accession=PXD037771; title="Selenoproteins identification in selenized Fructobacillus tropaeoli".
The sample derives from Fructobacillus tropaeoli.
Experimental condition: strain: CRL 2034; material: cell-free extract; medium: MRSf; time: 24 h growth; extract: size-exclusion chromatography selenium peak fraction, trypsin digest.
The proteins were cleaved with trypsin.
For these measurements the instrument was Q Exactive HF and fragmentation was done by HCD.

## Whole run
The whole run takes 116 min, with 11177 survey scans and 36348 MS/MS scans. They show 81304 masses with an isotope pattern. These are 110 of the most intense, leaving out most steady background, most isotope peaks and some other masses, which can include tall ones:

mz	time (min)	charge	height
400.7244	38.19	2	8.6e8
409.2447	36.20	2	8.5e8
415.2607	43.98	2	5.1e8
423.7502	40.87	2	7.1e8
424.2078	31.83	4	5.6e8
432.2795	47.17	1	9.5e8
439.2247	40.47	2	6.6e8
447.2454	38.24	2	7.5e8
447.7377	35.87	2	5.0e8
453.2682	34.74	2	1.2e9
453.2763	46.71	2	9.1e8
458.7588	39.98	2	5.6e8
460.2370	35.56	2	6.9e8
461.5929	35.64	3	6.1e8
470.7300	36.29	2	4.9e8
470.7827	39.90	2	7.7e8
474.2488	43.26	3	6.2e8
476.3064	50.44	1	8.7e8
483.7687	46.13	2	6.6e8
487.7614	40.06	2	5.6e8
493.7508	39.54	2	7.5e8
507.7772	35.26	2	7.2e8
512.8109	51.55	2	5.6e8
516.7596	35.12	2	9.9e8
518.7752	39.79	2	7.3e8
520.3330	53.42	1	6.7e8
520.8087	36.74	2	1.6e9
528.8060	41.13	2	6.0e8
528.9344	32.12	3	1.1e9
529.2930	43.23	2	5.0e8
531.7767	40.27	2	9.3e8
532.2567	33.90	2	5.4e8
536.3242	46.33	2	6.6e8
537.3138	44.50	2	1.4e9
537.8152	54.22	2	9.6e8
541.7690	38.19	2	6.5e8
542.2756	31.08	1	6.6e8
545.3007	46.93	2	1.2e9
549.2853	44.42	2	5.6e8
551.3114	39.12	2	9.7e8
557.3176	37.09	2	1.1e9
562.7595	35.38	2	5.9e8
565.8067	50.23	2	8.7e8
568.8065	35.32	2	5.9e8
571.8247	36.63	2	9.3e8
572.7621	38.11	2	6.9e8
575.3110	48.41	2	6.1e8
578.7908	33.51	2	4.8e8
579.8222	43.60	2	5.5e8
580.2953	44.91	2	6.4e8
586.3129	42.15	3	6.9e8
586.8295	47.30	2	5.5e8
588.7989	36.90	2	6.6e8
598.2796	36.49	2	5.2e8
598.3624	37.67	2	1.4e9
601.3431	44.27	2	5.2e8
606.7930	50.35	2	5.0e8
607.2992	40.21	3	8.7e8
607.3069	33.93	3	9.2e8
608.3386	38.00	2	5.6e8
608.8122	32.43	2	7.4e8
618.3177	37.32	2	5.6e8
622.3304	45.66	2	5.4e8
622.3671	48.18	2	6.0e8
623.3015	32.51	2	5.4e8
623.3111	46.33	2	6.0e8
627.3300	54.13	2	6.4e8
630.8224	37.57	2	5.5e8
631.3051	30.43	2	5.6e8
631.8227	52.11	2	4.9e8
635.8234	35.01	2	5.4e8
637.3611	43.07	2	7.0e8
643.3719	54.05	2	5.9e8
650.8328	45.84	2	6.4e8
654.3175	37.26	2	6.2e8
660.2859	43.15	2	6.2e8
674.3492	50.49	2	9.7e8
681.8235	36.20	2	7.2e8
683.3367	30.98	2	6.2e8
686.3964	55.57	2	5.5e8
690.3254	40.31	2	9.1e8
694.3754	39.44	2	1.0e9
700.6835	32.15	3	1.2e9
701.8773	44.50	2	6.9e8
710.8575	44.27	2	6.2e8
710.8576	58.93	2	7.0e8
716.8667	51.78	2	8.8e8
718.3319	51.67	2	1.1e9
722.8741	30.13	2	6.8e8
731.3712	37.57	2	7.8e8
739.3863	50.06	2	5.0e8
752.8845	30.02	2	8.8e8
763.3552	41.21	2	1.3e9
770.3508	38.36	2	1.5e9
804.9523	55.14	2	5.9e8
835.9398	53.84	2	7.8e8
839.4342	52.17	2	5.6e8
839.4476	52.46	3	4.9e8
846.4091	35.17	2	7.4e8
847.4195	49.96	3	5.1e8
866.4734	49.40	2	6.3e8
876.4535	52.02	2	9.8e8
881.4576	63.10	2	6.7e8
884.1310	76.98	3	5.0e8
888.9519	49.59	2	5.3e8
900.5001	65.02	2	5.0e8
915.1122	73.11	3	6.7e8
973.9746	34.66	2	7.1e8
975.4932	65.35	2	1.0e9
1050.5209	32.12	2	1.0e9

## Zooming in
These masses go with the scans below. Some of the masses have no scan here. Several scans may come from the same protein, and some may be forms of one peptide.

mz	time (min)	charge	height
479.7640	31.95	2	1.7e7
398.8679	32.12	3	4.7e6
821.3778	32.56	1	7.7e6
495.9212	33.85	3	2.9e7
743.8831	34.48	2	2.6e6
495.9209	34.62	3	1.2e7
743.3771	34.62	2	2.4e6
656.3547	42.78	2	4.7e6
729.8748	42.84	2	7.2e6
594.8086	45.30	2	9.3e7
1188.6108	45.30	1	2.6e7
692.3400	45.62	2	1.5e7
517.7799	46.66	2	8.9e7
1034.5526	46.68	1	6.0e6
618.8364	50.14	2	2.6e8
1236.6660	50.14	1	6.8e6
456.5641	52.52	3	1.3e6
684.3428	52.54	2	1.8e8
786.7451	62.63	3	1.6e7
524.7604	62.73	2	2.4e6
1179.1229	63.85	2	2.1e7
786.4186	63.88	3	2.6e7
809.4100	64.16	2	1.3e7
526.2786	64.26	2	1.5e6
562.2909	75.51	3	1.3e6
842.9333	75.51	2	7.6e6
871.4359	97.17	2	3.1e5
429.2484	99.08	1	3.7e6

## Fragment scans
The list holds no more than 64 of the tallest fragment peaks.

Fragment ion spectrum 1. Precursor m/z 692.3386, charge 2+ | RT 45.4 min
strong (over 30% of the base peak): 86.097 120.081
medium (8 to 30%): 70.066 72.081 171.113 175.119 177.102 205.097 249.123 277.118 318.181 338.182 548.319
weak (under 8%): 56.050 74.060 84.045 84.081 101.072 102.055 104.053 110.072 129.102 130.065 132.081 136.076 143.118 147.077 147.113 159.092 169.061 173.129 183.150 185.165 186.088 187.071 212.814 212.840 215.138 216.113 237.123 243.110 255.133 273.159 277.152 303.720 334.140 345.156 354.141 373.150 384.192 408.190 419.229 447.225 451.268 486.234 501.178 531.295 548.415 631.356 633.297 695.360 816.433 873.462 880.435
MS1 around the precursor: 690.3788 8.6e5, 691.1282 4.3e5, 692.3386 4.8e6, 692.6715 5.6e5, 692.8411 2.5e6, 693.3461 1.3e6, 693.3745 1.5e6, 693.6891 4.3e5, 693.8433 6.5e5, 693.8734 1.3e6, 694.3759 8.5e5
Marked peaks: 175.119 is y1 +R; 338.182 is y2 +Y; 451.268 is y3 +L; 548.319 is y4 +P; 695.360 is y5 +M(+15.99); 880.435 is y7 +GQ; 171.113 is b2 +LG; 318.181 is b3 +F; 447.225 is b4 +E; 531.295 is y4-NH3; 631.356 is y5-CH4SO; 816.433 is y7-CH4SO; 873.462 is y8-CH4SO; 486.234 is b5-H2O; 143.118 is a2; 419.229 is a4; 169.061 is internal-EG-H2O; 177.102 is internal-GF-CO; 186.088 is internal-GQ; 187.071 is internal-EG; 205.097 is internal-GF; 243.110 is internal-GGQ; 249.123 is internal-FE-CO; 277.118 is internal-FE; 277.152 is internal-LY; 334.140 is internal-GFE; 70.066 is imm(P); 84.045 is imm(E-H2O); 86.097 is imm(L/I); 101.072 is imm(Q); 102.055 is imm(E); 104.053 is imm(M); 120.081 is imm(F); 136.076 is imm(Y)
Peptide: LGFEGGQM(+15.99)PLYR [confident]
From: Large ribosomal subunit protein uL15 (rplO, A0ABM9MYD0)

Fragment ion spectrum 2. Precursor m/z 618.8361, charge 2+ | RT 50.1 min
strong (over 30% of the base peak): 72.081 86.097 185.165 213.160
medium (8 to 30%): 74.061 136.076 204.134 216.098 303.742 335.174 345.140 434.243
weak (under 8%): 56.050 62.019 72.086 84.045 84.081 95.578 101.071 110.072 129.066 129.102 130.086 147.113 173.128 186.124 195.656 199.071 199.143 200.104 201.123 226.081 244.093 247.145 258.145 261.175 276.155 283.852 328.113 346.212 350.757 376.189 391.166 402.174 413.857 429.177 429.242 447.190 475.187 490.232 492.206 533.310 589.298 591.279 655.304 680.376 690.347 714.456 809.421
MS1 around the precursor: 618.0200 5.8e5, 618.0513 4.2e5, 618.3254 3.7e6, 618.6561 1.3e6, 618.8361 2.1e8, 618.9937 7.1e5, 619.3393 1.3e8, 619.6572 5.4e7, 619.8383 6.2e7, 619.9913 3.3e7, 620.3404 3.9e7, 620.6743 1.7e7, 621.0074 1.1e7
Marked peaks: 147.113 is y1 +K; 204.134 is y2 +G; 335.174 is y3 +M; 434.243 is y4 +V; 533.310 is y5 +V; 680.376 is y6 +F; 809.421 is y7 +E; 213.160 is b2 +LV; 129.102 is y1-H2O; 130.086 is y1-NH3; 186.124 is y2-H2O; 185.165 is a2; 173.128 is internal-VT-CO; 199.143 is internal-VV; 201.123 is internal-VT; 216.098 is internal-TN; 226.081 is internal-NE-H2O; 244.093 is internal-NE; 247.145 is internal-FV; 345.140 is internal-TNE; 346.212 is internal-FVV; 376.189 is internal-EFV; 490.232 is internal-NEFV; 492.206 is internal-TNEF; 72.081 is imm(V); 74.061 is imm(T); 84.045 is imm(E-H2O); 84.081 is imm(K-NH3); 86.097 is imm(L/I)
Peptide: LVTNEFVVMGK [confident]
From: CNT family concentrative nucleoside transporter (FTRO_0041550, A0A3F3HG70)

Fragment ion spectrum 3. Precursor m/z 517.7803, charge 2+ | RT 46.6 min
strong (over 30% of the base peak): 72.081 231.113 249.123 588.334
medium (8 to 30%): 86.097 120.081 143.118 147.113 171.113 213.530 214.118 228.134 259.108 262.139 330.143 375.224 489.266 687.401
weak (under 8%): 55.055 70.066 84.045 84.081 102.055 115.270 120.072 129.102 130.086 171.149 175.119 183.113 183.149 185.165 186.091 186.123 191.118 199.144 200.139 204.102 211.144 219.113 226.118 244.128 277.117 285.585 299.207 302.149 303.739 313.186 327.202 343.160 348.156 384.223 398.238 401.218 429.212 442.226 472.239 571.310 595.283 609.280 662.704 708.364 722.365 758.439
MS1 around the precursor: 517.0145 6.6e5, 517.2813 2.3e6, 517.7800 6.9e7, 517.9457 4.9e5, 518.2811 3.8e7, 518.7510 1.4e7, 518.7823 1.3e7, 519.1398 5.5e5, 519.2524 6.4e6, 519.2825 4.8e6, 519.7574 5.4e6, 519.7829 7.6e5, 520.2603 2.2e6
Marked peaks: 147.113 is y1 +K; 262.139 is y2 +D; 375.224 is y3 +L; 489.266 is y4 +N; 588.334 is y5 +V; 687.401 is y6 +V; 758.439 is y7 +A; 277.117 is b2 +EF; 348.156 is b3 +A; 129.102 is y1-H2O; 130.086 is y1-NH3; 244.128 is y2-H2O; 472.239 is y4-NH3; 571.310 is y5-NH3; 259.108 is b2-H2O; 330.143 is b3-H2O; 429.212 is b4-H2O; 102.055 is a1; 249.123 is a2; 143.118 is internal-AV-CO; 171.113 is internal-AV; 171.149 is internal-VV-CO; 186.123 is internal-VN-CO; 191.118 is internal-FA-CO; 199.144 is internal-VV; 200.139 is internal-NL-CO; 214.118 is internal-VN; 219.113 is internal-FA; 228.134 is internal-NL; 313.186 is internal-VVN; 327.202 is internal-VNL; 343.160 is internal-NLD; 384.223 is internal-AVVN; 442.226 is internal-VNLD; 72.081 is imm(V); 84.045 is imm(E-H2O); 84.081 is imm(K-NH3); 86.097 is imm(L/I); 120.081 is imm(F)
Peptide: EFAVVNLDK [confident]
From: Large ribosomal subunit protein uL15 (rplO, A0ABM9MYD0)

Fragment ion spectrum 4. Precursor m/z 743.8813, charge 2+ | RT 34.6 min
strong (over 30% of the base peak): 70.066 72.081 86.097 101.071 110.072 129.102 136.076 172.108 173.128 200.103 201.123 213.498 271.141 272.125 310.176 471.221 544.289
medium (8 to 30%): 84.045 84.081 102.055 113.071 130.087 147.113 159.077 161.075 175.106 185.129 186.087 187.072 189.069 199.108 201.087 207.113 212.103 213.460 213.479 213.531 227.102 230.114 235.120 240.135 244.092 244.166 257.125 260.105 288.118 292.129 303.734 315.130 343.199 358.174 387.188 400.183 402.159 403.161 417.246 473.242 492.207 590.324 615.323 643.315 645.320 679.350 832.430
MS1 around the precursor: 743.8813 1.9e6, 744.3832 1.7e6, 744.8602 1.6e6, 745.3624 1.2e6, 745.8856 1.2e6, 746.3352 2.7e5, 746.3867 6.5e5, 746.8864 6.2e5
Marked peaks: 147.113 is y1 +K; 310.176 is y2 +Y; 544.289 is y4 +PH; 615.323 is y5 +A; 643.315 is y11^2; 201.123 is b2 +VT; 387.188 is b4 +GE; 129.102 is y1-H2O; 130.087 is y1-NH3; 240.135 is b3-H2O; 173.128 is a2; 288.118 is internal-TGE; 70.066 is imm(P); 72.081 is imm(V); 84.045 is imm(E-H2O); 84.081 is imm(K-NH3); 86.097 is imm(L/I); 102.055 is imm(E); 110.072 is imm(H); 136.076 is imm(Y)
Peptide: VTGEIAHYAPHYK picked at isotope +1 [confident]
From: CNT family concentrative nucleoside transporter (FTRO_0041550, A0A3F3HG70)

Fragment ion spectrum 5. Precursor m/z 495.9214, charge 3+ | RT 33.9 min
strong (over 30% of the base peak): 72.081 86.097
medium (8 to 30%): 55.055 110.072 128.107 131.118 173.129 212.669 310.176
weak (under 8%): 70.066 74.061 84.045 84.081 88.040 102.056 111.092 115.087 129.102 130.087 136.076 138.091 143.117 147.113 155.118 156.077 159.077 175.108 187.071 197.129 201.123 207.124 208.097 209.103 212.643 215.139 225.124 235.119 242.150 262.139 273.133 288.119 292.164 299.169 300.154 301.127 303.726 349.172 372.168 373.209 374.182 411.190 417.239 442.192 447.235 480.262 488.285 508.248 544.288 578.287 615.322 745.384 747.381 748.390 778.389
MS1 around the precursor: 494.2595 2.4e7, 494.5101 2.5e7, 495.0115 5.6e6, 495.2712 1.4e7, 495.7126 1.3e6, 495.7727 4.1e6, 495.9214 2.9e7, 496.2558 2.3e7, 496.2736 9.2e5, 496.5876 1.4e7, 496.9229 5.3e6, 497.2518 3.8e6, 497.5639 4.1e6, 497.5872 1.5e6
Marked peaks: 147.113 is y1 +K; 74.061 is y1^2; 310.176 is y2 +Y; 447.235 is y3 +H; 544.288 is y4 +P; 615.322 is y5 +A; 778.389 is y6 +Y; 201.123 is b2 +VT; 129.102 is y1-H2O; 130.087 is y1-NH3; 292.164 is y2-H2O; 173.129 is a2; 159.077 is internal-TG; 187.071 is internal-GE; 207.124 is internal-PH-CO; 209.103 is internal-AH; 235.119 is internal-PH; 273.133 is internal-HY-CO; 288.119 is internal-TGE; 300.154 is internal-GEI; 301.127 is internal-HY; 372.168 is internal-AHY; 70.066 is imm(P); 72.081 is imm(V); 84.045 is imm(E-H2O); 84.081 is imm(K-NH3); 86.097 is imm(L/I); 102.056 is imm(E); 110.072 is imm(H); 136.076 is imm(Y)
Peptide: VTGEIAHYAPHYK [confident]
From: CNT family concentrative nucleoside transporter (FTRO_0041550, A0A3F3HG70)

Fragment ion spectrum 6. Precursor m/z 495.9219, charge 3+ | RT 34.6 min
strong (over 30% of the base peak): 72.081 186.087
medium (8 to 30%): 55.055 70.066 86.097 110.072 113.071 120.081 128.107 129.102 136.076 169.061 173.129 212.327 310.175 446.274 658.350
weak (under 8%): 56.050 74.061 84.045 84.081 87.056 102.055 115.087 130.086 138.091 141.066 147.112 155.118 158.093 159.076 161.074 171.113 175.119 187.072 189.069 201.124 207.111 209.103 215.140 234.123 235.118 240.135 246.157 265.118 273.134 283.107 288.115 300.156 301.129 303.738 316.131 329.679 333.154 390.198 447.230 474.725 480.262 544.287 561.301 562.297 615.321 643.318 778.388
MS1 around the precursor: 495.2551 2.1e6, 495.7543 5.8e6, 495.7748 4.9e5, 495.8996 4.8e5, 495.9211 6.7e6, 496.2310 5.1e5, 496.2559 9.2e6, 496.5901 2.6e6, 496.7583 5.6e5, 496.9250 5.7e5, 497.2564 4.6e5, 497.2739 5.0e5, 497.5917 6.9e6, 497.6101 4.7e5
Same precursor as scan 5. The peaks in common include scan 5's b2, y1, y1^2, y2, y3, y4, y5 and y6.
Marked peaks: 147.112 is y1 +K; 74.061 is y1^2; 310.175 is y2 +Y; 447.230 is y3 +H; 544.287 is y4 +P; 615.321 is y5 +A; 778.388 is y6 +Y; 643.318 is y11^2; 201.124 is b2 +VT; 129.102 is y1-H2O; 130.086 is y1-NH3; 240.135 is b3-H2O; 173.129 is a2; 141.066 is internal-TG-H2O; 159.076 is internal-TG; 169.061 is internal-GE-H2O; 187.072 is internal-GE; 209.103 is internal-AH; 235.118 is internal-PH; 273.134 is internal-HY-CO; 300.156 is internal-GEI; 301.129 is internal-HY; 70.066 is imm(P); 72.081 is imm(V); 84.045 is imm(E-H2O); 84.081 is imm(K-NH3); 86.097 is imm(L/I); 102.055 is imm(E); 110.072 is imm(H); 136.076 is imm(Y)
Peptide: VTGEIAHYAPHYK [confident]
From: CNT family concentrative nucleoside transporter (FTRO_0041550, A0A3F3HG70)

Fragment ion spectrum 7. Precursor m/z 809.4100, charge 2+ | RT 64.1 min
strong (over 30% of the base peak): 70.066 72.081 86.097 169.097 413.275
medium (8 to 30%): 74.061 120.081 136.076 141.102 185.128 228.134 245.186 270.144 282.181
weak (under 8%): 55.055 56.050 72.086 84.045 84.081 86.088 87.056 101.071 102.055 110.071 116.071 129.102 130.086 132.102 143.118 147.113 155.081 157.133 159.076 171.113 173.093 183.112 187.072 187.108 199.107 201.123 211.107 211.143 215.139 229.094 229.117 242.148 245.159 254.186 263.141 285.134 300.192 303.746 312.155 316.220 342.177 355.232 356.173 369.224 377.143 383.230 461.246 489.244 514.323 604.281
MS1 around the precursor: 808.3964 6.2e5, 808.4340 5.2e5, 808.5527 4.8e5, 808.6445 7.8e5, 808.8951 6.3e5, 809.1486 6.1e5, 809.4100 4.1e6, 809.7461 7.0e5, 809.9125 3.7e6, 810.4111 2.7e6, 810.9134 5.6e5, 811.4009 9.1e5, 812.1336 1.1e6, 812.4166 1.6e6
Marked peaks: 132.102 is y1 +L; 245.186 is y2 +L; 316.220 is y3 +A; 413.275 is y4 +P; 514.323 is y5 +T; 228.134 is b2 +LN; 342.177 is b3 +N; 489.244 is b4 +F; 211.107 is b2-NH3; 141.102 is internal-PA-CO; 157.133 is internal-AL-CO; 159.076 is internal-GT; 169.097 is internal-PA; 171.113 is internal-TP-CO; 183.112 is internal-VT-H2O; 185.128 is internal-AL; 199.107 is internal-TP; 201.123 is internal-VT; 229.094 is internal-NN; 229.117 is internal-EV; 270.144 is internal-TPA; 282.181 is internal-PAL; 377.143 is internal-NFD; 383.230 is internal-TPAL; 70.066 is imm(P); 72.081 is imm(V); 74.061 is imm(T); 84.045 is imm(E-H2O); 86.097 is imm(L/I); 87.056 is imm(N); 102.055 is imm(E); 120.081 is imm(F)
Peptide: LNNFDNGTEVTPALL [confident]
From: Large ribosomal subunit protein uL15 (rplO, A0ABM9MYD0)

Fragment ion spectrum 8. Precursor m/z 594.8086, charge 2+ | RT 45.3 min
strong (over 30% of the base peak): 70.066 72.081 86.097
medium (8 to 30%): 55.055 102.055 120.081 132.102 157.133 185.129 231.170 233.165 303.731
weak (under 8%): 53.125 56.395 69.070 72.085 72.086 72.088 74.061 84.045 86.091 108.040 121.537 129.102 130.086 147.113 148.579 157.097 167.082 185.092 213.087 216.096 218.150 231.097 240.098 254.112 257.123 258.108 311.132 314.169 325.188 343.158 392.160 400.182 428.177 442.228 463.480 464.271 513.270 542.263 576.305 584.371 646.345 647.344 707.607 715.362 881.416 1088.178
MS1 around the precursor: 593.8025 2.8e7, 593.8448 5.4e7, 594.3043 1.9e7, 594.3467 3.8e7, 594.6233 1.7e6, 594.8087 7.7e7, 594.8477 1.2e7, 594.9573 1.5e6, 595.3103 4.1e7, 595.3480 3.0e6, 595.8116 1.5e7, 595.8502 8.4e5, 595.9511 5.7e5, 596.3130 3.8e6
Marked peaks: 132.102 is y1 +I; 231.170 is y2 +V; 185.129 is b2 +AI; 314.169 is b3 +E; 442.228 is b4 +Q; 513.270 is b5 +A; 157.133 is a2; 213.087 is internal-TE-H2O; 216.096 is internal-GGT; 231.097 is internal-TE; 240.098 is internal-EQ-H2O; 257.123 is internal-QAG; 258.108 is internal-EQ; 72.081 is imm(V); 74.061 is imm(T); 84.045 is imm(E-H2O); 86.097 is imm(L/I); 102.055 is imm(E)
Peptide: AIEQAGGTTEVI [confident]
From: Large ribosomal subunit protein uL15 (rplO, A0ABM9MYD0)

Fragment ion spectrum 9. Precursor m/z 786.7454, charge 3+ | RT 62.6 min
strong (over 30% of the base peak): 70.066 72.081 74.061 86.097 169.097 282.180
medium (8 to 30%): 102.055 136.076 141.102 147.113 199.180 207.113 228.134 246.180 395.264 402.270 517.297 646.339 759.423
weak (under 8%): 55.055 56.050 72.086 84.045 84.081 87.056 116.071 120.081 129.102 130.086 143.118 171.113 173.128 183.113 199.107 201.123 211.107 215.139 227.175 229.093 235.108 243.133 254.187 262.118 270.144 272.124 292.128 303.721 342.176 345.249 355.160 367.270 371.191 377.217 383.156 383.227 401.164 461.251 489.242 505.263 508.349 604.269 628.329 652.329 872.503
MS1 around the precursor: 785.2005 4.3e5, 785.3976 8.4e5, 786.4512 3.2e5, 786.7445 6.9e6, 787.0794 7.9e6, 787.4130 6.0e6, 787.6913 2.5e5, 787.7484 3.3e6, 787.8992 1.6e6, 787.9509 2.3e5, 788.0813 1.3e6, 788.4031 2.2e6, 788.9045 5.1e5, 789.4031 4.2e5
Compared with scan 7, this peptide measures about 740.41 Da heavier. Shared peaks include scan 7's b2, b3 and b4. Moved by the same mass: that scan's y1 to 872.503 (y8 here).
Marked peaks: 147.113 is y1 +K; 74.061 is y1^2; 246.180 is y2 +V; 345.249 is y3 +V; 173.128 is y3^2; 402.270 is y4 +G; 517.297 is y5 +N(+0.98); 646.339 is y6 +E; 759.423 is y7 +I; 872.503 is y8 +L; 228.134 is b2 +LN; 342.176 is b3 +N; 489.242 is b4 +F; 604.269 is b5 +D; 129.102 is y1-H2O; 130.086 is y1-NH3; 628.329 is y6-H2O; 211.107 is b2-NH3; 461.251 is a4; 141.102 is internal-PA-CO; 169.097 is internal-PA; 171.113 is internal-TP-CO; 183.113 is internal-VT-H2O; 199.107 is internal-TP; 199.180 is internal-LL-CO; 201.123 is internal-VT; 215.139 is internal-IE-CO; 227.175 is internal-LL; 229.093 is internal-NN; 243.133 is internal-IE; 262.118 is internal-NF; 270.144 is internal-TPA; 272.124 is internal-N(+0.98)GV; 282.180 is internal-PAL; 371.191 is internal-N(+0.98)GVV; 383.227 is internal-TPAL; 395.264 is internal-PALL; 401.164 is internal-EN(+0.98)GV; 508.349 is internal-PALLI; 70.066 is imm(P); 72.081 is imm(V); 84.045 is imm(E-H2O); 84.081 is imm(K-NH3); 86.097 is imm(L/I); 87.056 is imm(N); 102.055 is imm(E); 120.081 is imm(F)
Peptide: LNNFDNGTEVTPALLIEN(+0.98)GVVK [confident]
From: Large ribosomal subunit protein uL15 (rplO, A0ABM9MYD0)

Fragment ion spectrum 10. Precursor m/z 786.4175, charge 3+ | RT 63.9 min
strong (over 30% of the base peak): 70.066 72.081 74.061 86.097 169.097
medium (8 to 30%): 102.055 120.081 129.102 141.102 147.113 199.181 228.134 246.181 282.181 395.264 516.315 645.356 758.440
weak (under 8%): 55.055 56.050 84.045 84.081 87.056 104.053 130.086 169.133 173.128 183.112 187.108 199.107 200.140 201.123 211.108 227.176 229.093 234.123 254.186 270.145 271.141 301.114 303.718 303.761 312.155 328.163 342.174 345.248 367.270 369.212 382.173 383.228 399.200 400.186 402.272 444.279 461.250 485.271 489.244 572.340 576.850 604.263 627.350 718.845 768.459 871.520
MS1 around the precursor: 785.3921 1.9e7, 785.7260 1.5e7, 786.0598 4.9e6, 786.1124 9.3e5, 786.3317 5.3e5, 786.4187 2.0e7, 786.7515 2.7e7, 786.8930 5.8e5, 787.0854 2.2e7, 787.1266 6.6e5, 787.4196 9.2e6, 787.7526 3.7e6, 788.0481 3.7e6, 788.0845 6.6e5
Compared with scan 9, this peptide measures about 0.98 Da lighter. The peaks in common include scan 9's b4, b5, y1, y1^2, y2, y3, y3^2 and y4. Shifted by that mass: that scan's y5 to 516.315, y6 to 645.356, y7 to 758.440, y8 to 871.520.
Marked peaks: 147.113 is y1 +K; 74.061 is y1^2; 246.181 is y2 +V; 345.248 is y3 +V; 173.128 is y3^2; 402.272 is y4 +G; 516.315 is y5 +N; 645.356 is y6 +E; 758.440 is y7 +I; 871.520 is y8 +L; 576.850 is y11^2 +PAL; 228.134 is b2 +LN; 342.174 is b3 +N; 489.244 is b4 +F; 604.263 is b5 +D; 129.102 is y1-H2O; 130.086 is y1-NH3; 627.350 is y6-H2O; 211.108 is b2-NH3; 200.140 is a2; 461.250 is a4; 141.102 is internal-PA-CO; 169.097 is internal-PA; 183.112 is internal-VT-H2O; 199.107 is internal-TP; 199.181 is internal-LL-CO; 201.123 is internal-VT; 227.176 is internal-LL; 229.093 is internal-NN; 270.145 is internal-TPA; 271.141 is internal-NGV; 282.181 is internal-PAL; 301.114 is internal-ENG; 369.212 is internal-VTPA; 383.228 is internal-TPAL; 395.264 is internal-PALL; 70.066 is imm(P); 72.081 is imm(V); 84.045 is imm(E-H2O); 84.081 is imm(K-NH3); 86.097 is imm(L/I); 87.056 is imm(N); 102.055 is imm(E); 120.081 is imm(F)
Peptide: LNNFDNGTEVTPALLIENGVVK [confident]
From: Large ribosomal subunit protein uL15 (rplO, A0ABM9MYD0)

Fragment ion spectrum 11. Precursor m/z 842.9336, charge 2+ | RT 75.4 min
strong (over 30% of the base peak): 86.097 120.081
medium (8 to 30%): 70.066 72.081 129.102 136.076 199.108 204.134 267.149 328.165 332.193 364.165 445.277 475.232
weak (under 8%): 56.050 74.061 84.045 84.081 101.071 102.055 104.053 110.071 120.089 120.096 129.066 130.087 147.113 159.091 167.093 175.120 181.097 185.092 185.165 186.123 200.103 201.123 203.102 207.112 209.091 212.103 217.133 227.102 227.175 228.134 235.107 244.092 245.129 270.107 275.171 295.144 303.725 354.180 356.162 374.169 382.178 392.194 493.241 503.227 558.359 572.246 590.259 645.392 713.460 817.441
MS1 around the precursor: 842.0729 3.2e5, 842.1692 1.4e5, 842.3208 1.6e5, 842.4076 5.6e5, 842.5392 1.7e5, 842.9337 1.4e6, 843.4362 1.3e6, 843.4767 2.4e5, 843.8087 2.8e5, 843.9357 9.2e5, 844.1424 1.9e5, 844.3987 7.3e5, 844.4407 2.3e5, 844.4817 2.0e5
Marked peaks: 147.113 is y1 +K; 204.134 is y2 +G; 275.171 is y3 +A; 332.193 is y4 +G; 445.277 is y5 +L; 558.359 is y6 +I; 645.392 is y7 +S; 817.441 is y9 +GD; 227.102 is b2 +EP; 374.169 is b3 +F; 129.102 is y1-H2O; 130.087 is y1-NH3; 186.123 is y2-H2O; 209.091 is b2-H2O; 356.162 is b3-H2O; 503.227 is b4-H2O; 590.259 is b5-H2O; 102.055 is a1; 199.108 is a2; 101.071 is internal-GA-CO; 129.066 is internal-GA; 201.123 is internal-SI; 207.112 is internal-FS-CO; 217.133 is internal-PF-CO; 227.175 is internal-IL; 235.107 is internal-FS; 245.129 is internal-PF; 267.149 is internal-FF-CO; 295.144 is internal-FF; 364.165 is internal-FFS-H2O; 382.178 is internal-FFS; 392.194 is internal-PFF; 70.066 is imm(P); 84.045 is imm(E-H2O); 84.081 is imm(K-NH3); 86.097 is imm(L/I); 120.081 is imm(F)
Peptide: EPFFSFLGDSILGAGK [confident]
From: CNT family concentrative nucleoside transporter (FTRO_0041550, A0A3F3HG70)

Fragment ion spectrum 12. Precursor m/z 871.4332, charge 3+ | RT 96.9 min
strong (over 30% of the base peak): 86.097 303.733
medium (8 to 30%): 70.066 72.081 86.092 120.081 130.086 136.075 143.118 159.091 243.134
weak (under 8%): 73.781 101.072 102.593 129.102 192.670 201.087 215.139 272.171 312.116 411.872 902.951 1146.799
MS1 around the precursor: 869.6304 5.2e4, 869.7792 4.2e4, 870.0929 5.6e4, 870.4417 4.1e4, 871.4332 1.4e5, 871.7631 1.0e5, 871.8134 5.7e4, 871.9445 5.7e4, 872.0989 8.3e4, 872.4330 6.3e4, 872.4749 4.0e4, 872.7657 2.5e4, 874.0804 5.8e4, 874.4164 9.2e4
Marked peaks: no assignments
Peptide: unassigned

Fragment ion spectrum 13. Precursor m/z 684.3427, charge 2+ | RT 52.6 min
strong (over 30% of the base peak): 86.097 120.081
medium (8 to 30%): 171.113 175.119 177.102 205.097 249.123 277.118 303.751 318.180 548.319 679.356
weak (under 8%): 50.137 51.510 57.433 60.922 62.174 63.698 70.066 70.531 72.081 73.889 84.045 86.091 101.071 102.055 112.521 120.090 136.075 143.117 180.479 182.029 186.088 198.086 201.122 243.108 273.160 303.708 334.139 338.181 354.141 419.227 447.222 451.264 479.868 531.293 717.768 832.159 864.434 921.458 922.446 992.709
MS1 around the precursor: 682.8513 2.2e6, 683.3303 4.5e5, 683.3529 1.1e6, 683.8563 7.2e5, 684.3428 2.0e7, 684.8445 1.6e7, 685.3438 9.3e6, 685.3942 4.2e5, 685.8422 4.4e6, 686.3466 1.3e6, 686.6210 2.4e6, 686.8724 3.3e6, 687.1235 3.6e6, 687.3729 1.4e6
Relative to scan 1, the neutral mass is about 15.99 Da lighter. Recurring here: that scan's b2, b3, b4, y1, y2, y3 and y4. Moved by the same mass: that scan's y5 to 679.356, y7 to 864.434.
Marked peaks: 175.119 is y1 +R; 338.181 is y2 +Y; 451.264 is y3 +L; 548.319 is y4 +P; 679.356 is y5 +M; 864.434 is y7 +GQ; 921.458 is y8 +G; 171.113 is b2 +LG; 318.180 is b3 +F; 447.222 is b4 +E; 531.293 is y4-NH3; 143.117 is a2; 419.227 is a4; 177.102 is internal-GF-CO; 186.088 is internal-GQ; 205.097 is internal-GF; 243.108 is internal-GGQ; 249.123 is internal-FE-CO; 277.118 is internal-FE; 334.139 is internal-GFE; 70.066 is imm(P); 84.045 is imm(E-H2O); 86.097 is imm(L/I); 101.071 is imm(Q); 102.055 is imm(E); 120.081 is imm(F); 136.075 is imm(Y)
Peptide: LGFEGGQMPLYR [confident]
From: Large ribosomal subunit protein uL15 (rplO, A0ABM9MYD0)

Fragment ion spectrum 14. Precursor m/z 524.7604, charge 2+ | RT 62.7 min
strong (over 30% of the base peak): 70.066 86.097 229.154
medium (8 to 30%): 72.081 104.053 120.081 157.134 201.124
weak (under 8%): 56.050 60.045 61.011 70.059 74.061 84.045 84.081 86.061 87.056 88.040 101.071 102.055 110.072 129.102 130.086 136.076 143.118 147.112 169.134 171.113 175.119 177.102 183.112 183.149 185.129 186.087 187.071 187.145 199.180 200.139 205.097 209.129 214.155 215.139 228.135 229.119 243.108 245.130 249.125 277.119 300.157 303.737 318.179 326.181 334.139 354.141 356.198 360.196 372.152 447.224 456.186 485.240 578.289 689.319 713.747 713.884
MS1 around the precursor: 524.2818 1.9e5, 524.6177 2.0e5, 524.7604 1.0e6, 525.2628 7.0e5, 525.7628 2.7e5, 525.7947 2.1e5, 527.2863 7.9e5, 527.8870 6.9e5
Compared with scan 13, this peptide measures about 319.16 Da lighter. Shared peaks include that scan's b2, b3 and b4. Shifted by that mass: scan 13's y4 to 229.154 (y2 here), y5 to 360.196 (y3 here).
Marked peaks: 229.154 is y2 +PL; 360.196 is y3 +M; 171.113 is b2 +LG; 318.179 is b3 +F; 447.224 is b4 +E; 689.319 is b7 +GGQ; 143.118 is a2; 177.102 is internal-GF-CO; 186.087 is internal-GQ; 187.071 is internal-EG; 205.097 is internal-GF; 243.108 is internal-GGQ; 249.125 is internal-FE-CO; 277.119 is internal-FE; 334.139 is internal-GFE; 372.152 is internal-EGGQ; 70.066 is imm(P); 84.045 is imm(E-H2O); 86.097 is imm(L/I); 101.071 is imm(Q); 102.055 is imm(E); 104.053 is imm(M); 120.081 is imm(F)
Peptide: LGFEGGQMPL [probable]
From: Large ribosomal subunit protein uL15 (rplO, A0ABM9MYD0)

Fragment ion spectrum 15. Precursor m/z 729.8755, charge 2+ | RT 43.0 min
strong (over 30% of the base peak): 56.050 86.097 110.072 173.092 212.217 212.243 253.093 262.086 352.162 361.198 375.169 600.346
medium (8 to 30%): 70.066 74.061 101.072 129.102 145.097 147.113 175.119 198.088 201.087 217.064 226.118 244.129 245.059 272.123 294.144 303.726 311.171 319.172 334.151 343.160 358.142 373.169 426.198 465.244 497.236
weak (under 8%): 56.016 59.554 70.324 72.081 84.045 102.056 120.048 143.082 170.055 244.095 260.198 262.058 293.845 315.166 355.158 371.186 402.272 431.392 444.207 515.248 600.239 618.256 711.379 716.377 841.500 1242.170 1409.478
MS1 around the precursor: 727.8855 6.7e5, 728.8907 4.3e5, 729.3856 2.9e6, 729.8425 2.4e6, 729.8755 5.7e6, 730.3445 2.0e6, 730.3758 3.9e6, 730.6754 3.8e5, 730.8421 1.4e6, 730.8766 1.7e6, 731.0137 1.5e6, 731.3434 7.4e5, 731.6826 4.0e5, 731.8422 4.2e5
Marked peaks: 175.119 is y1 +R; 319.172 is y3 +GS; 600.346 is y6 +PAL; 262.086 is b2 +M(+15.99)N; 375.169 is b3 +L; 618.256 is b5 +NE; 711.379 is y7-NH3; 198.088 is b2-CH4SO; 245.059 is b2-NH3; 311.171 is b3-CH4SO; 358.142 is b3-NH3; 600.239 is b5-H2O; 120.048 is a1; 70.066 is imm(P); 84.045 is imm(E-H2O); 86.097 is imm(L/I); 101.072 is imm(Q); 102.056 is imm(E)
Peptide: M(+15.99)NLNELQPALGSR [confident]
From: Large ribosomal subunit protein uL15 (rplO, A0ABM9MYD0)

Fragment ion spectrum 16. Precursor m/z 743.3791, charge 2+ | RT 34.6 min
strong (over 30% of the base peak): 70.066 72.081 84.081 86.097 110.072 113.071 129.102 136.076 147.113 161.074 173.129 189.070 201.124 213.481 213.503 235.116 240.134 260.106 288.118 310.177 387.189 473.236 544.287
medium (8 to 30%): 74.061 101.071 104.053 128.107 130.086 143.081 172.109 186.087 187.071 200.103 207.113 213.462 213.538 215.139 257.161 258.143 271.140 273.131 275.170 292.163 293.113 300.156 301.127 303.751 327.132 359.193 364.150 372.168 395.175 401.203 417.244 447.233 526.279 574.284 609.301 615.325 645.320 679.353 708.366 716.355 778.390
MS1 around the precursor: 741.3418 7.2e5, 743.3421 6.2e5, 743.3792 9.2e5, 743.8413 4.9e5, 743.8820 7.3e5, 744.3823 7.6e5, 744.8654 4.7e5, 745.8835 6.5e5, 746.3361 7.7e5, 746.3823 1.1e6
Same neutral mass as scan 6, in a different charge state and at about the same time. Recurring here: scan 6's b2, y1, y2, y3, y4, y5 and y6.
Marked peaks: 147.113 is y1 +K; 310.177 is y2 +Y; 447.233 is y3 +H; 544.287 is y4 +P; 615.325 is y5 +A; 778.390 is y6 +Y; 201.124 is b2 +VT; 258.143 is b3 +G; 387.189 is b4 +E; 708.366 is b7 +IAH; 129.102 is y1-H2O; 130.086 is y1-NH3; 526.279 is y4-H2O; 240.134 is b3-H2O; 173.129 is a2; 359.193 is a4; 187.071 is internal-GE; 288.118 is internal-TGE; 300.156 is internal-GEI; 301.127 is internal-HY; 372.168 is internal-AHY; 401.203 is internal-TGEI; 70.066 is imm(P); 72.081 is imm(V); 74.061 is imm(T); 84.081 is imm(K-NH3); 86.097 is imm(L/I); 110.072 is imm(H); 136.076 is imm(Y)
Peptide: VTGEIAHYAPHYK [confident]
From: CNT family concentrative nucleoside transporter (FTRO_0041550, A0A3F3HG70)

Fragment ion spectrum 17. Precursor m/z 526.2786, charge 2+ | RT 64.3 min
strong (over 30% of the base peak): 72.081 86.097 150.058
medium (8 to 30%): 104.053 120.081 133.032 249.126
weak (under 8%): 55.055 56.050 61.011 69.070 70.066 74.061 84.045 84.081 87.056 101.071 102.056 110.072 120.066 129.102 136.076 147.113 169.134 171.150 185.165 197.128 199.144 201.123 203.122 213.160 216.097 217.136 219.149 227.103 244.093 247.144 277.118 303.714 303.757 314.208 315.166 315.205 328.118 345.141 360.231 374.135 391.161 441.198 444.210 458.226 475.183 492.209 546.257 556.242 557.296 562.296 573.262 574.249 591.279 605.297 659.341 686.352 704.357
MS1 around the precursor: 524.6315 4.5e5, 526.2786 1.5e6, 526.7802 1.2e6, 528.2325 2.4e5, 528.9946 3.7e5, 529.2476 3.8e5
Against scan 2, the neutral mass is about 185.12 Da lighter. Recurring here: that scan's b2. Shifted by that mass: scan 2's y3 to 150.058 (y1 here), y4 to 249.126 (y2 here).
Marked peaks: 150.058 is y1 +M; 249.126 is y2 +V; 213.160 is b2 +LV; 314.208 is b3 +T; 557.296 is b5 +NE; 704.357 is b6 +F; 686.352 is b6-H2O; 185.165 is a2; 171.150 is internal-VV-CO; 199.144 is internal-VV; 201.123 is internal-VT; 216.097 is internal-TN; 219.149 is internal-FV-CO; 244.093 is internal-NE; 247.144 is internal-FV; 277.118 is internal-EF; 315.166 is internal-VTN; 345.141 is internal-TNE; 391.161 is internal-NEF; 444.210 is internal-VTNE; 492.209 is internal-TNEF; 72.081 is imm(V); 74.061 is imm(T); 84.045 is imm(E-H2O); 86.097 is imm(L/I); 87.056 is imm(N); 102.056 is imm(E); 104.053 is imm(M); 120.081 is imm(F)
Peptide: LVTNEFVVM [confident]
From: CNT family concentrative nucleoside transporter (FTRO_0041550, A0A3F3HG70)

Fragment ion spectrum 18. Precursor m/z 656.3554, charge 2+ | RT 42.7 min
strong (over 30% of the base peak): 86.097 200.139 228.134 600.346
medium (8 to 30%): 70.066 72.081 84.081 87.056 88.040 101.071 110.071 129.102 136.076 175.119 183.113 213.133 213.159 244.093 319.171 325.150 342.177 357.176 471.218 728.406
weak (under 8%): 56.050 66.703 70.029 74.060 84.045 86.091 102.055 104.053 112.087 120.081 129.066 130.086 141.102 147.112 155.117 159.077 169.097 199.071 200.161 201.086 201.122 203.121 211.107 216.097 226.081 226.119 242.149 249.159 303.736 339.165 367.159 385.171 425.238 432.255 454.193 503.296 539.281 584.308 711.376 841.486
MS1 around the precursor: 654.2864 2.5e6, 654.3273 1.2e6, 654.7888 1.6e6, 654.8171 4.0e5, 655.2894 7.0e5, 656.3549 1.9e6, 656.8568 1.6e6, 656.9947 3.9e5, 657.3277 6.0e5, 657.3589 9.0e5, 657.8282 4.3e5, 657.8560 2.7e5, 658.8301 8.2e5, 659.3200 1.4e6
Against scan 15, the neutral mass is about 147.04 Da lighter. The peaks in common include that scan's y1, y3 and y6. Moved by the same mass: scan 15's b3 to 228.134 (b2 here), b5 to 471.218 (b4 here).
Marked peaks: 175.119 is y1 +R; 319.171 is y3 +GS; 432.255 is y4 +L; 503.296 is y5 +A; 600.346 is y6 +P; 728.406 is y7 +Q; 841.486 is y8 +L; 228.134 is b2 +NL; 342.177 is b3 +N; 471.218 is b4 +E; 584.308 is b5 +L; 711.376 is y7-NH3; 211.107 is b2-NH3; 325.150 is b3-NH3; 454.193 is b4-NH3; 87.056 is a1; 200.139 is a2; 141.102 is internal-PA-CO; 169.097 is internal-PA; 216.097 is internal-NE-CO; 226.081 is internal-NE-H2O; 226.119 is internal-QP; 242.149 is internal-LQ; 244.093 is internal-NE; 339.165 is internal-LNE-H2O; 357.176 is internal-LNE; 70.066 is imm(P); 84.045 is imm(E-H2O); 86.097 is imm(L/I); 101.071 is imm(Q); 102.055 is imm(E); 112.087 is imm(R-NH3)
Peptide: NLNELQPALGSR [confident]
From: Large ribosomal subunit protein uL15 (rplO, A0ABM9MYD0)

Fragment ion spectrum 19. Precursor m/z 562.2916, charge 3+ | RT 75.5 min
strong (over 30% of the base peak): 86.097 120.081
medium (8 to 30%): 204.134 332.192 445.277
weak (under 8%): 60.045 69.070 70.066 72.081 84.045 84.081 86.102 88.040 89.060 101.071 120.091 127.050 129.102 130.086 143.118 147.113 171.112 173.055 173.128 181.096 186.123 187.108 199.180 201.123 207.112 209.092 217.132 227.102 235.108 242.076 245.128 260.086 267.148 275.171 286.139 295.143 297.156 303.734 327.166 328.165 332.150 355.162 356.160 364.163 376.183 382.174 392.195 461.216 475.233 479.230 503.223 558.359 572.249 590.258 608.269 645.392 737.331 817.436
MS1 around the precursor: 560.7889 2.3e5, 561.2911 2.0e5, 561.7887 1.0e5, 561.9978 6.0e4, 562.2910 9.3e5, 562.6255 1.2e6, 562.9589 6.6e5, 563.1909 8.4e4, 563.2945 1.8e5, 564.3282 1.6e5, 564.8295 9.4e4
The same neutral mass as scan 11, at another charge and at about the same time. Recurring here: scan 11's y1, y2, y3, y4, y5, y6, y7 and y9.
Marked peaks: 147.113 is y1 +K; 204.134 is y2 +G; 275.171 is y3 +A; 332.192 is y4 +G; 445.277 is y5 +L; 558.359 is y6 +I; 645.392 is y7 +S; 817.436 is y9 +GD; 227.102 is b2 +EP; 608.269 is b5 +FFS; 129.102 is y1-H2O; 130.086 is y1-NH3; 186.123 is y2-H2O; 187.108 is y2-NH3; 209.092 is b2-H2O; 356.160 is b3-H2O; 503.223 is b4-H2O; 590.258 is b5-H2O; 737.331 is b6-H2O; 143.118 is internal-LG-CO; 171.112 is internal-LG; 173.055 is internal-GD; 173.128 is internal-SI-CO; 201.123 is internal-SI; 207.112 is internal-FS-CO; 217.132 is internal-PF-CO; 235.108 is internal-FS; 242.076 is internal-GDS-H2O; 245.128 is internal-PF; 260.086 is internal-GDS; 267.148 is internal-FF-CO; 286.139 is internal-LGD; 295.143 is internal-FF; 364.163 is internal-FFS-H2O; 382.174 is internal-FFS; 392.195 is internal-PFF; 479.230 is internal-PFFS; 60.045 is imm(S); 70.066 is imm(P); 84.045 is imm(E-H2O); 84.081 is imm(K-NH3); 86.097 is imm(L/I); 88.040 is imm(D); 120.081 is imm(F)
Peptide: EPFFSFLGDSILGAGK [confident]
From: CNT family concentrative nucleoside transporter (FTRO_0041550, A0A3F3HG70)

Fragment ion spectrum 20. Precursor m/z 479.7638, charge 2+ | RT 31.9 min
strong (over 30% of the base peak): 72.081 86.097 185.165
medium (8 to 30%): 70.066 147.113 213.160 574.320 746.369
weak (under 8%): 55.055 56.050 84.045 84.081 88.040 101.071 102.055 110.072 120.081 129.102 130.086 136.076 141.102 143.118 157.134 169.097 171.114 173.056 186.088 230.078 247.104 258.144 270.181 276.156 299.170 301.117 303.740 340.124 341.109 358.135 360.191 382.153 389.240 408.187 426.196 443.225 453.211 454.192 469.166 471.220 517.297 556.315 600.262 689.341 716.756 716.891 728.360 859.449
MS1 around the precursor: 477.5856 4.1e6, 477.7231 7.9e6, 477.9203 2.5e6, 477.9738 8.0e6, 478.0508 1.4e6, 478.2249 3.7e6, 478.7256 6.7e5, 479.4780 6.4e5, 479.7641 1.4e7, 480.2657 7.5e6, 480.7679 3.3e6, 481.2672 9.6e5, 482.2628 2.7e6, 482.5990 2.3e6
Marked peaks: 147.113 is y1 +K; 276.156 is y2 +E; 389.240 is y3 +L; 517.297 is y4 +Q; 574.320 is y5 +G; 689.341 is y6 +N(+0.98); 746.369 is y7 +G; 859.449 is y8 +L; 213.160 is b2 +VL; 270.181 is b3 +G; 129.102 is y1-H2O; 130.086 is y1-NH3; 258.144 is y2-H2O; 728.360 is y7-H2O; 185.165 is a2; 143.118 is internal-LG-CO; 171.114 is internal-LG; 173.056 is internal-GN(+0.98); 186.088 is internal-GQ; 230.078 is internal-GN(+0.98)G; 299.170 is internal-GQL; 301.117 is internal-N(+0.98)GQ; 358.135 is internal-GN(+0.98)GQ; 72.081 is imm(V); 84.045 is imm(E-H2O); 84.081 is imm(K-NH3); 86.097 is imm(L/I); 101.071 is imm(Q); 102.055 is imm(E)
Peptide: VLGN(+0.98)GQLEK [confident]
From: Large ribosomal subunit protein uL15 (rplO, A0ABM9MYD0)

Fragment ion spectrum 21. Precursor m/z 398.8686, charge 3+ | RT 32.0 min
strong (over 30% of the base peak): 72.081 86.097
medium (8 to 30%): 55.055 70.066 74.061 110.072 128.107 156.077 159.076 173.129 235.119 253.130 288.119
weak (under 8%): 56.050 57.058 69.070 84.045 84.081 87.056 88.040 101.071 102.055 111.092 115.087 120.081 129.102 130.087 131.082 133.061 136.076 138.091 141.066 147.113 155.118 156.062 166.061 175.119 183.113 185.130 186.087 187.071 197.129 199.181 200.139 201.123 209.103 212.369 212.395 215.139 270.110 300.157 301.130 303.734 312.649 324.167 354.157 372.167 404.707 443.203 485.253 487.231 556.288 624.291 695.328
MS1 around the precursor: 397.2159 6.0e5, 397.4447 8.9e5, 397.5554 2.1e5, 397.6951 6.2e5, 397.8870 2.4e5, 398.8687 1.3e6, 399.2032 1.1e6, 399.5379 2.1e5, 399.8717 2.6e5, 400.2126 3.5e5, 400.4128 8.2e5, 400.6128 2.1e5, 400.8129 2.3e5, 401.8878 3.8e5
Relative to scan 5, this peptide measures about 291.16 Da lighter. Recurring here: that scan's b2. Shifted by that mass: scan 5's y3 to 156.077 (y1 here), y4 to 253.130 (y2 here), y5 to 324.167 (y3 here), y6 to 487.231 (y4 here).
Marked peaks: 156.077 is y1 +H; 253.130 is y2 +P; 324.167 is y3 +A; 487.231 is y4 +Y; 624.291 is y5 +H; 312.649 is y5^2; 695.328 is y6 +A; 404.707 is y7^2 +I; 201.123 is b2 +VT; 235.119 is y2-H2O; 183.113 is b2-H2O; 173.129 is a2; 131.082 is internal-TG-CO; 141.066 is internal-TG-H2O; 159.076 is internal-TG; 185.130 is internal-IA; 187.071 is internal-GE; 209.103 is internal-AH; 270.110 is internal-TGE-H2O; 288.119 is internal-TGE; 300.157 is internal-GEI; 301.130 is internal-HY; 372.167 is internal-AHY; 443.203 is internal-AHYA; 485.253 is internal-IAHY; 70.066 is imm(P); 72.081 is imm(V); 74.061 is imm(T); 84.045 is imm(E-H2O); 86.097 is imm(L/I); 102.055 is imm(E); 110.072 is imm(H); 136.076 is imm(Y)
Peptide: VTGEIAHYAPH [confident]
From: CNT family concentrative nucleoside transporter (FTRO_0041550, A0A3F3HG70)

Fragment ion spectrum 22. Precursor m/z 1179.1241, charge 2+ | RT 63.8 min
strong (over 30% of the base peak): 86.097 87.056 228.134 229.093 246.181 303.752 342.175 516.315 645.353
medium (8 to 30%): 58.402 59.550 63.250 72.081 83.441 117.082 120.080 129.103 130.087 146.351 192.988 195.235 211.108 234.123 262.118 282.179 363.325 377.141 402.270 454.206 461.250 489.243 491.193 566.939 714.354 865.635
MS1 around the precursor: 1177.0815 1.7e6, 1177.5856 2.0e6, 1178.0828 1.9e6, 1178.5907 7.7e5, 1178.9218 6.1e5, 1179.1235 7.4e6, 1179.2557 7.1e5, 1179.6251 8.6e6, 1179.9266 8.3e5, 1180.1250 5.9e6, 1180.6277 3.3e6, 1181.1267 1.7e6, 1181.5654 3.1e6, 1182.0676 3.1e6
The same neutral mass as scan 10, in a different charge state and at about the same time. Shared peaks include scan 10's b2, b3, b4, y2, y4, y5 and y6.
Marked peaks: 246.181 is y2 +VK; 402.270 is y4 +GV; 516.315 is y5 +N; 645.353 is y6 +E; 228.134 is b2 +LN; 342.175 is b3 +N; 489.243 is b4 +F; 129.103 is y1-H2O; 130.087 is y1-NH3; 211.108 is b2-NH3; 461.250 is a4; 229.093 is internal-NN; 234.123 is internal-NF-CO; 262.118 is internal-NF; 282.179 is internal-PAL; 72.081 is imm(V); 86.097 is imm(L/I); 87.056 is imm(N); 120.080 is imm(F)
Peptide: LNNFDNGTEVTPALLIENGVVK [probable]
From: Large ribosomal subunit protein uL15 (rplO, A0ABM9MYD0)

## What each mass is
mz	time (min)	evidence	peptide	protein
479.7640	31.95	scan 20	VLGN(+0.98)GQLEK	rplO
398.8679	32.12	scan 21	VTGEIAHYAPH	CNT family concentrative nucleoside transporter (A0A3F3HG70)
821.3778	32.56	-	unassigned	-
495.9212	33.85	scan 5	VTGEIAHYAPHYK	CNT family concentrative nucleoside transporter (A0A3F3HG70)
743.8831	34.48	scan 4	VTGEIAHYAPHYK picked at isotope +1	CNT family concentrative nucleoside transporter (A0A3F3HG70)
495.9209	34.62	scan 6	VTGEIAHYAPHYK	CNT family concentrative nucleoside transporter (A0A3F3HG70)
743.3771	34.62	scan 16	VTGEIAHYAPHYK	CNT family concentrative nucleoside transporter (A0A3F3HG70)
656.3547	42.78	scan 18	NLNELQPALGSR	rplO
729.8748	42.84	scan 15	M(+15.99)NLNELQPALGSR	rplO
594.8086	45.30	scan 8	AIEQAGGTTEVI	rplO
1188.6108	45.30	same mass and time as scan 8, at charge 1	AIEQAGGTTEVI	rplO
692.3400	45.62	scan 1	LGFEGGQM(+15.99)PLYR	rplO
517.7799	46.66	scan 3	EFAVVNLDK	rplO
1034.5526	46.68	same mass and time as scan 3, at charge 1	EFAVVNLDK	rplO
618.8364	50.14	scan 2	LVTNEFVVMGK	CNT family concentrative nucleoside transporter (A0A3F3HG70)
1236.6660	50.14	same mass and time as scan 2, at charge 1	LVTNEFVVMGK	CNT family concentrative nucleoside transporter (A0A3F3HG70)
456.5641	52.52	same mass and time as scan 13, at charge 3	LGFEGGQMPLYR	rplO
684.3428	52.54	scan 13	LGFEGGQMPLYR	rplO
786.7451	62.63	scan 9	LNNFDNGTEVTPALLIEN(+0.98)GVVK	rplO
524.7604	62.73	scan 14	LGFEGGQMPL	rplO
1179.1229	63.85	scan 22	LNNFDNGTEVTPALLIENGVVK	rplO
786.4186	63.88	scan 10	LNNFDNGTEVTPALLIENGVVK	rplO
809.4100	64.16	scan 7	LNNFDNGTEVTPALL	rplO
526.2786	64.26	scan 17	LVTNEFVVM	CNT family concentrative nucleoside transporter (A0A3F3HG70)
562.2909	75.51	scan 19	EPFFSFLGDSILGAGK	CNT family concentrative nucleoside transporter (A0A3F3HG70)
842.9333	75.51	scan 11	EPFFSFLGDSILGAGK	CNT family concentrative nucleoside transporter (A0A3F3HG70)
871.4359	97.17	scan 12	unassigned	-
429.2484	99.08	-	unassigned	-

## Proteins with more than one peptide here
- Scans 1, 3, 7, 8, 9, 10, 13, 14, 15, 18, 20 and 22: 9 peptides of Large ribosomal subunit protein uL15 (rplO, A0ABM9MYD0). These scans cover residues 1-13, 46-57, 71-101, 109-117 and 133-144 of its 144 residues.
- Scans 2, 4, 5, 6, 11, 16, 17, 19 and 21: 5 peptides of CNT family concentrative nucleoside transporter (FTRO_0041550, A0A3F3HG70). These scans cover residues 257-272 and 337-360 of its 422 residues.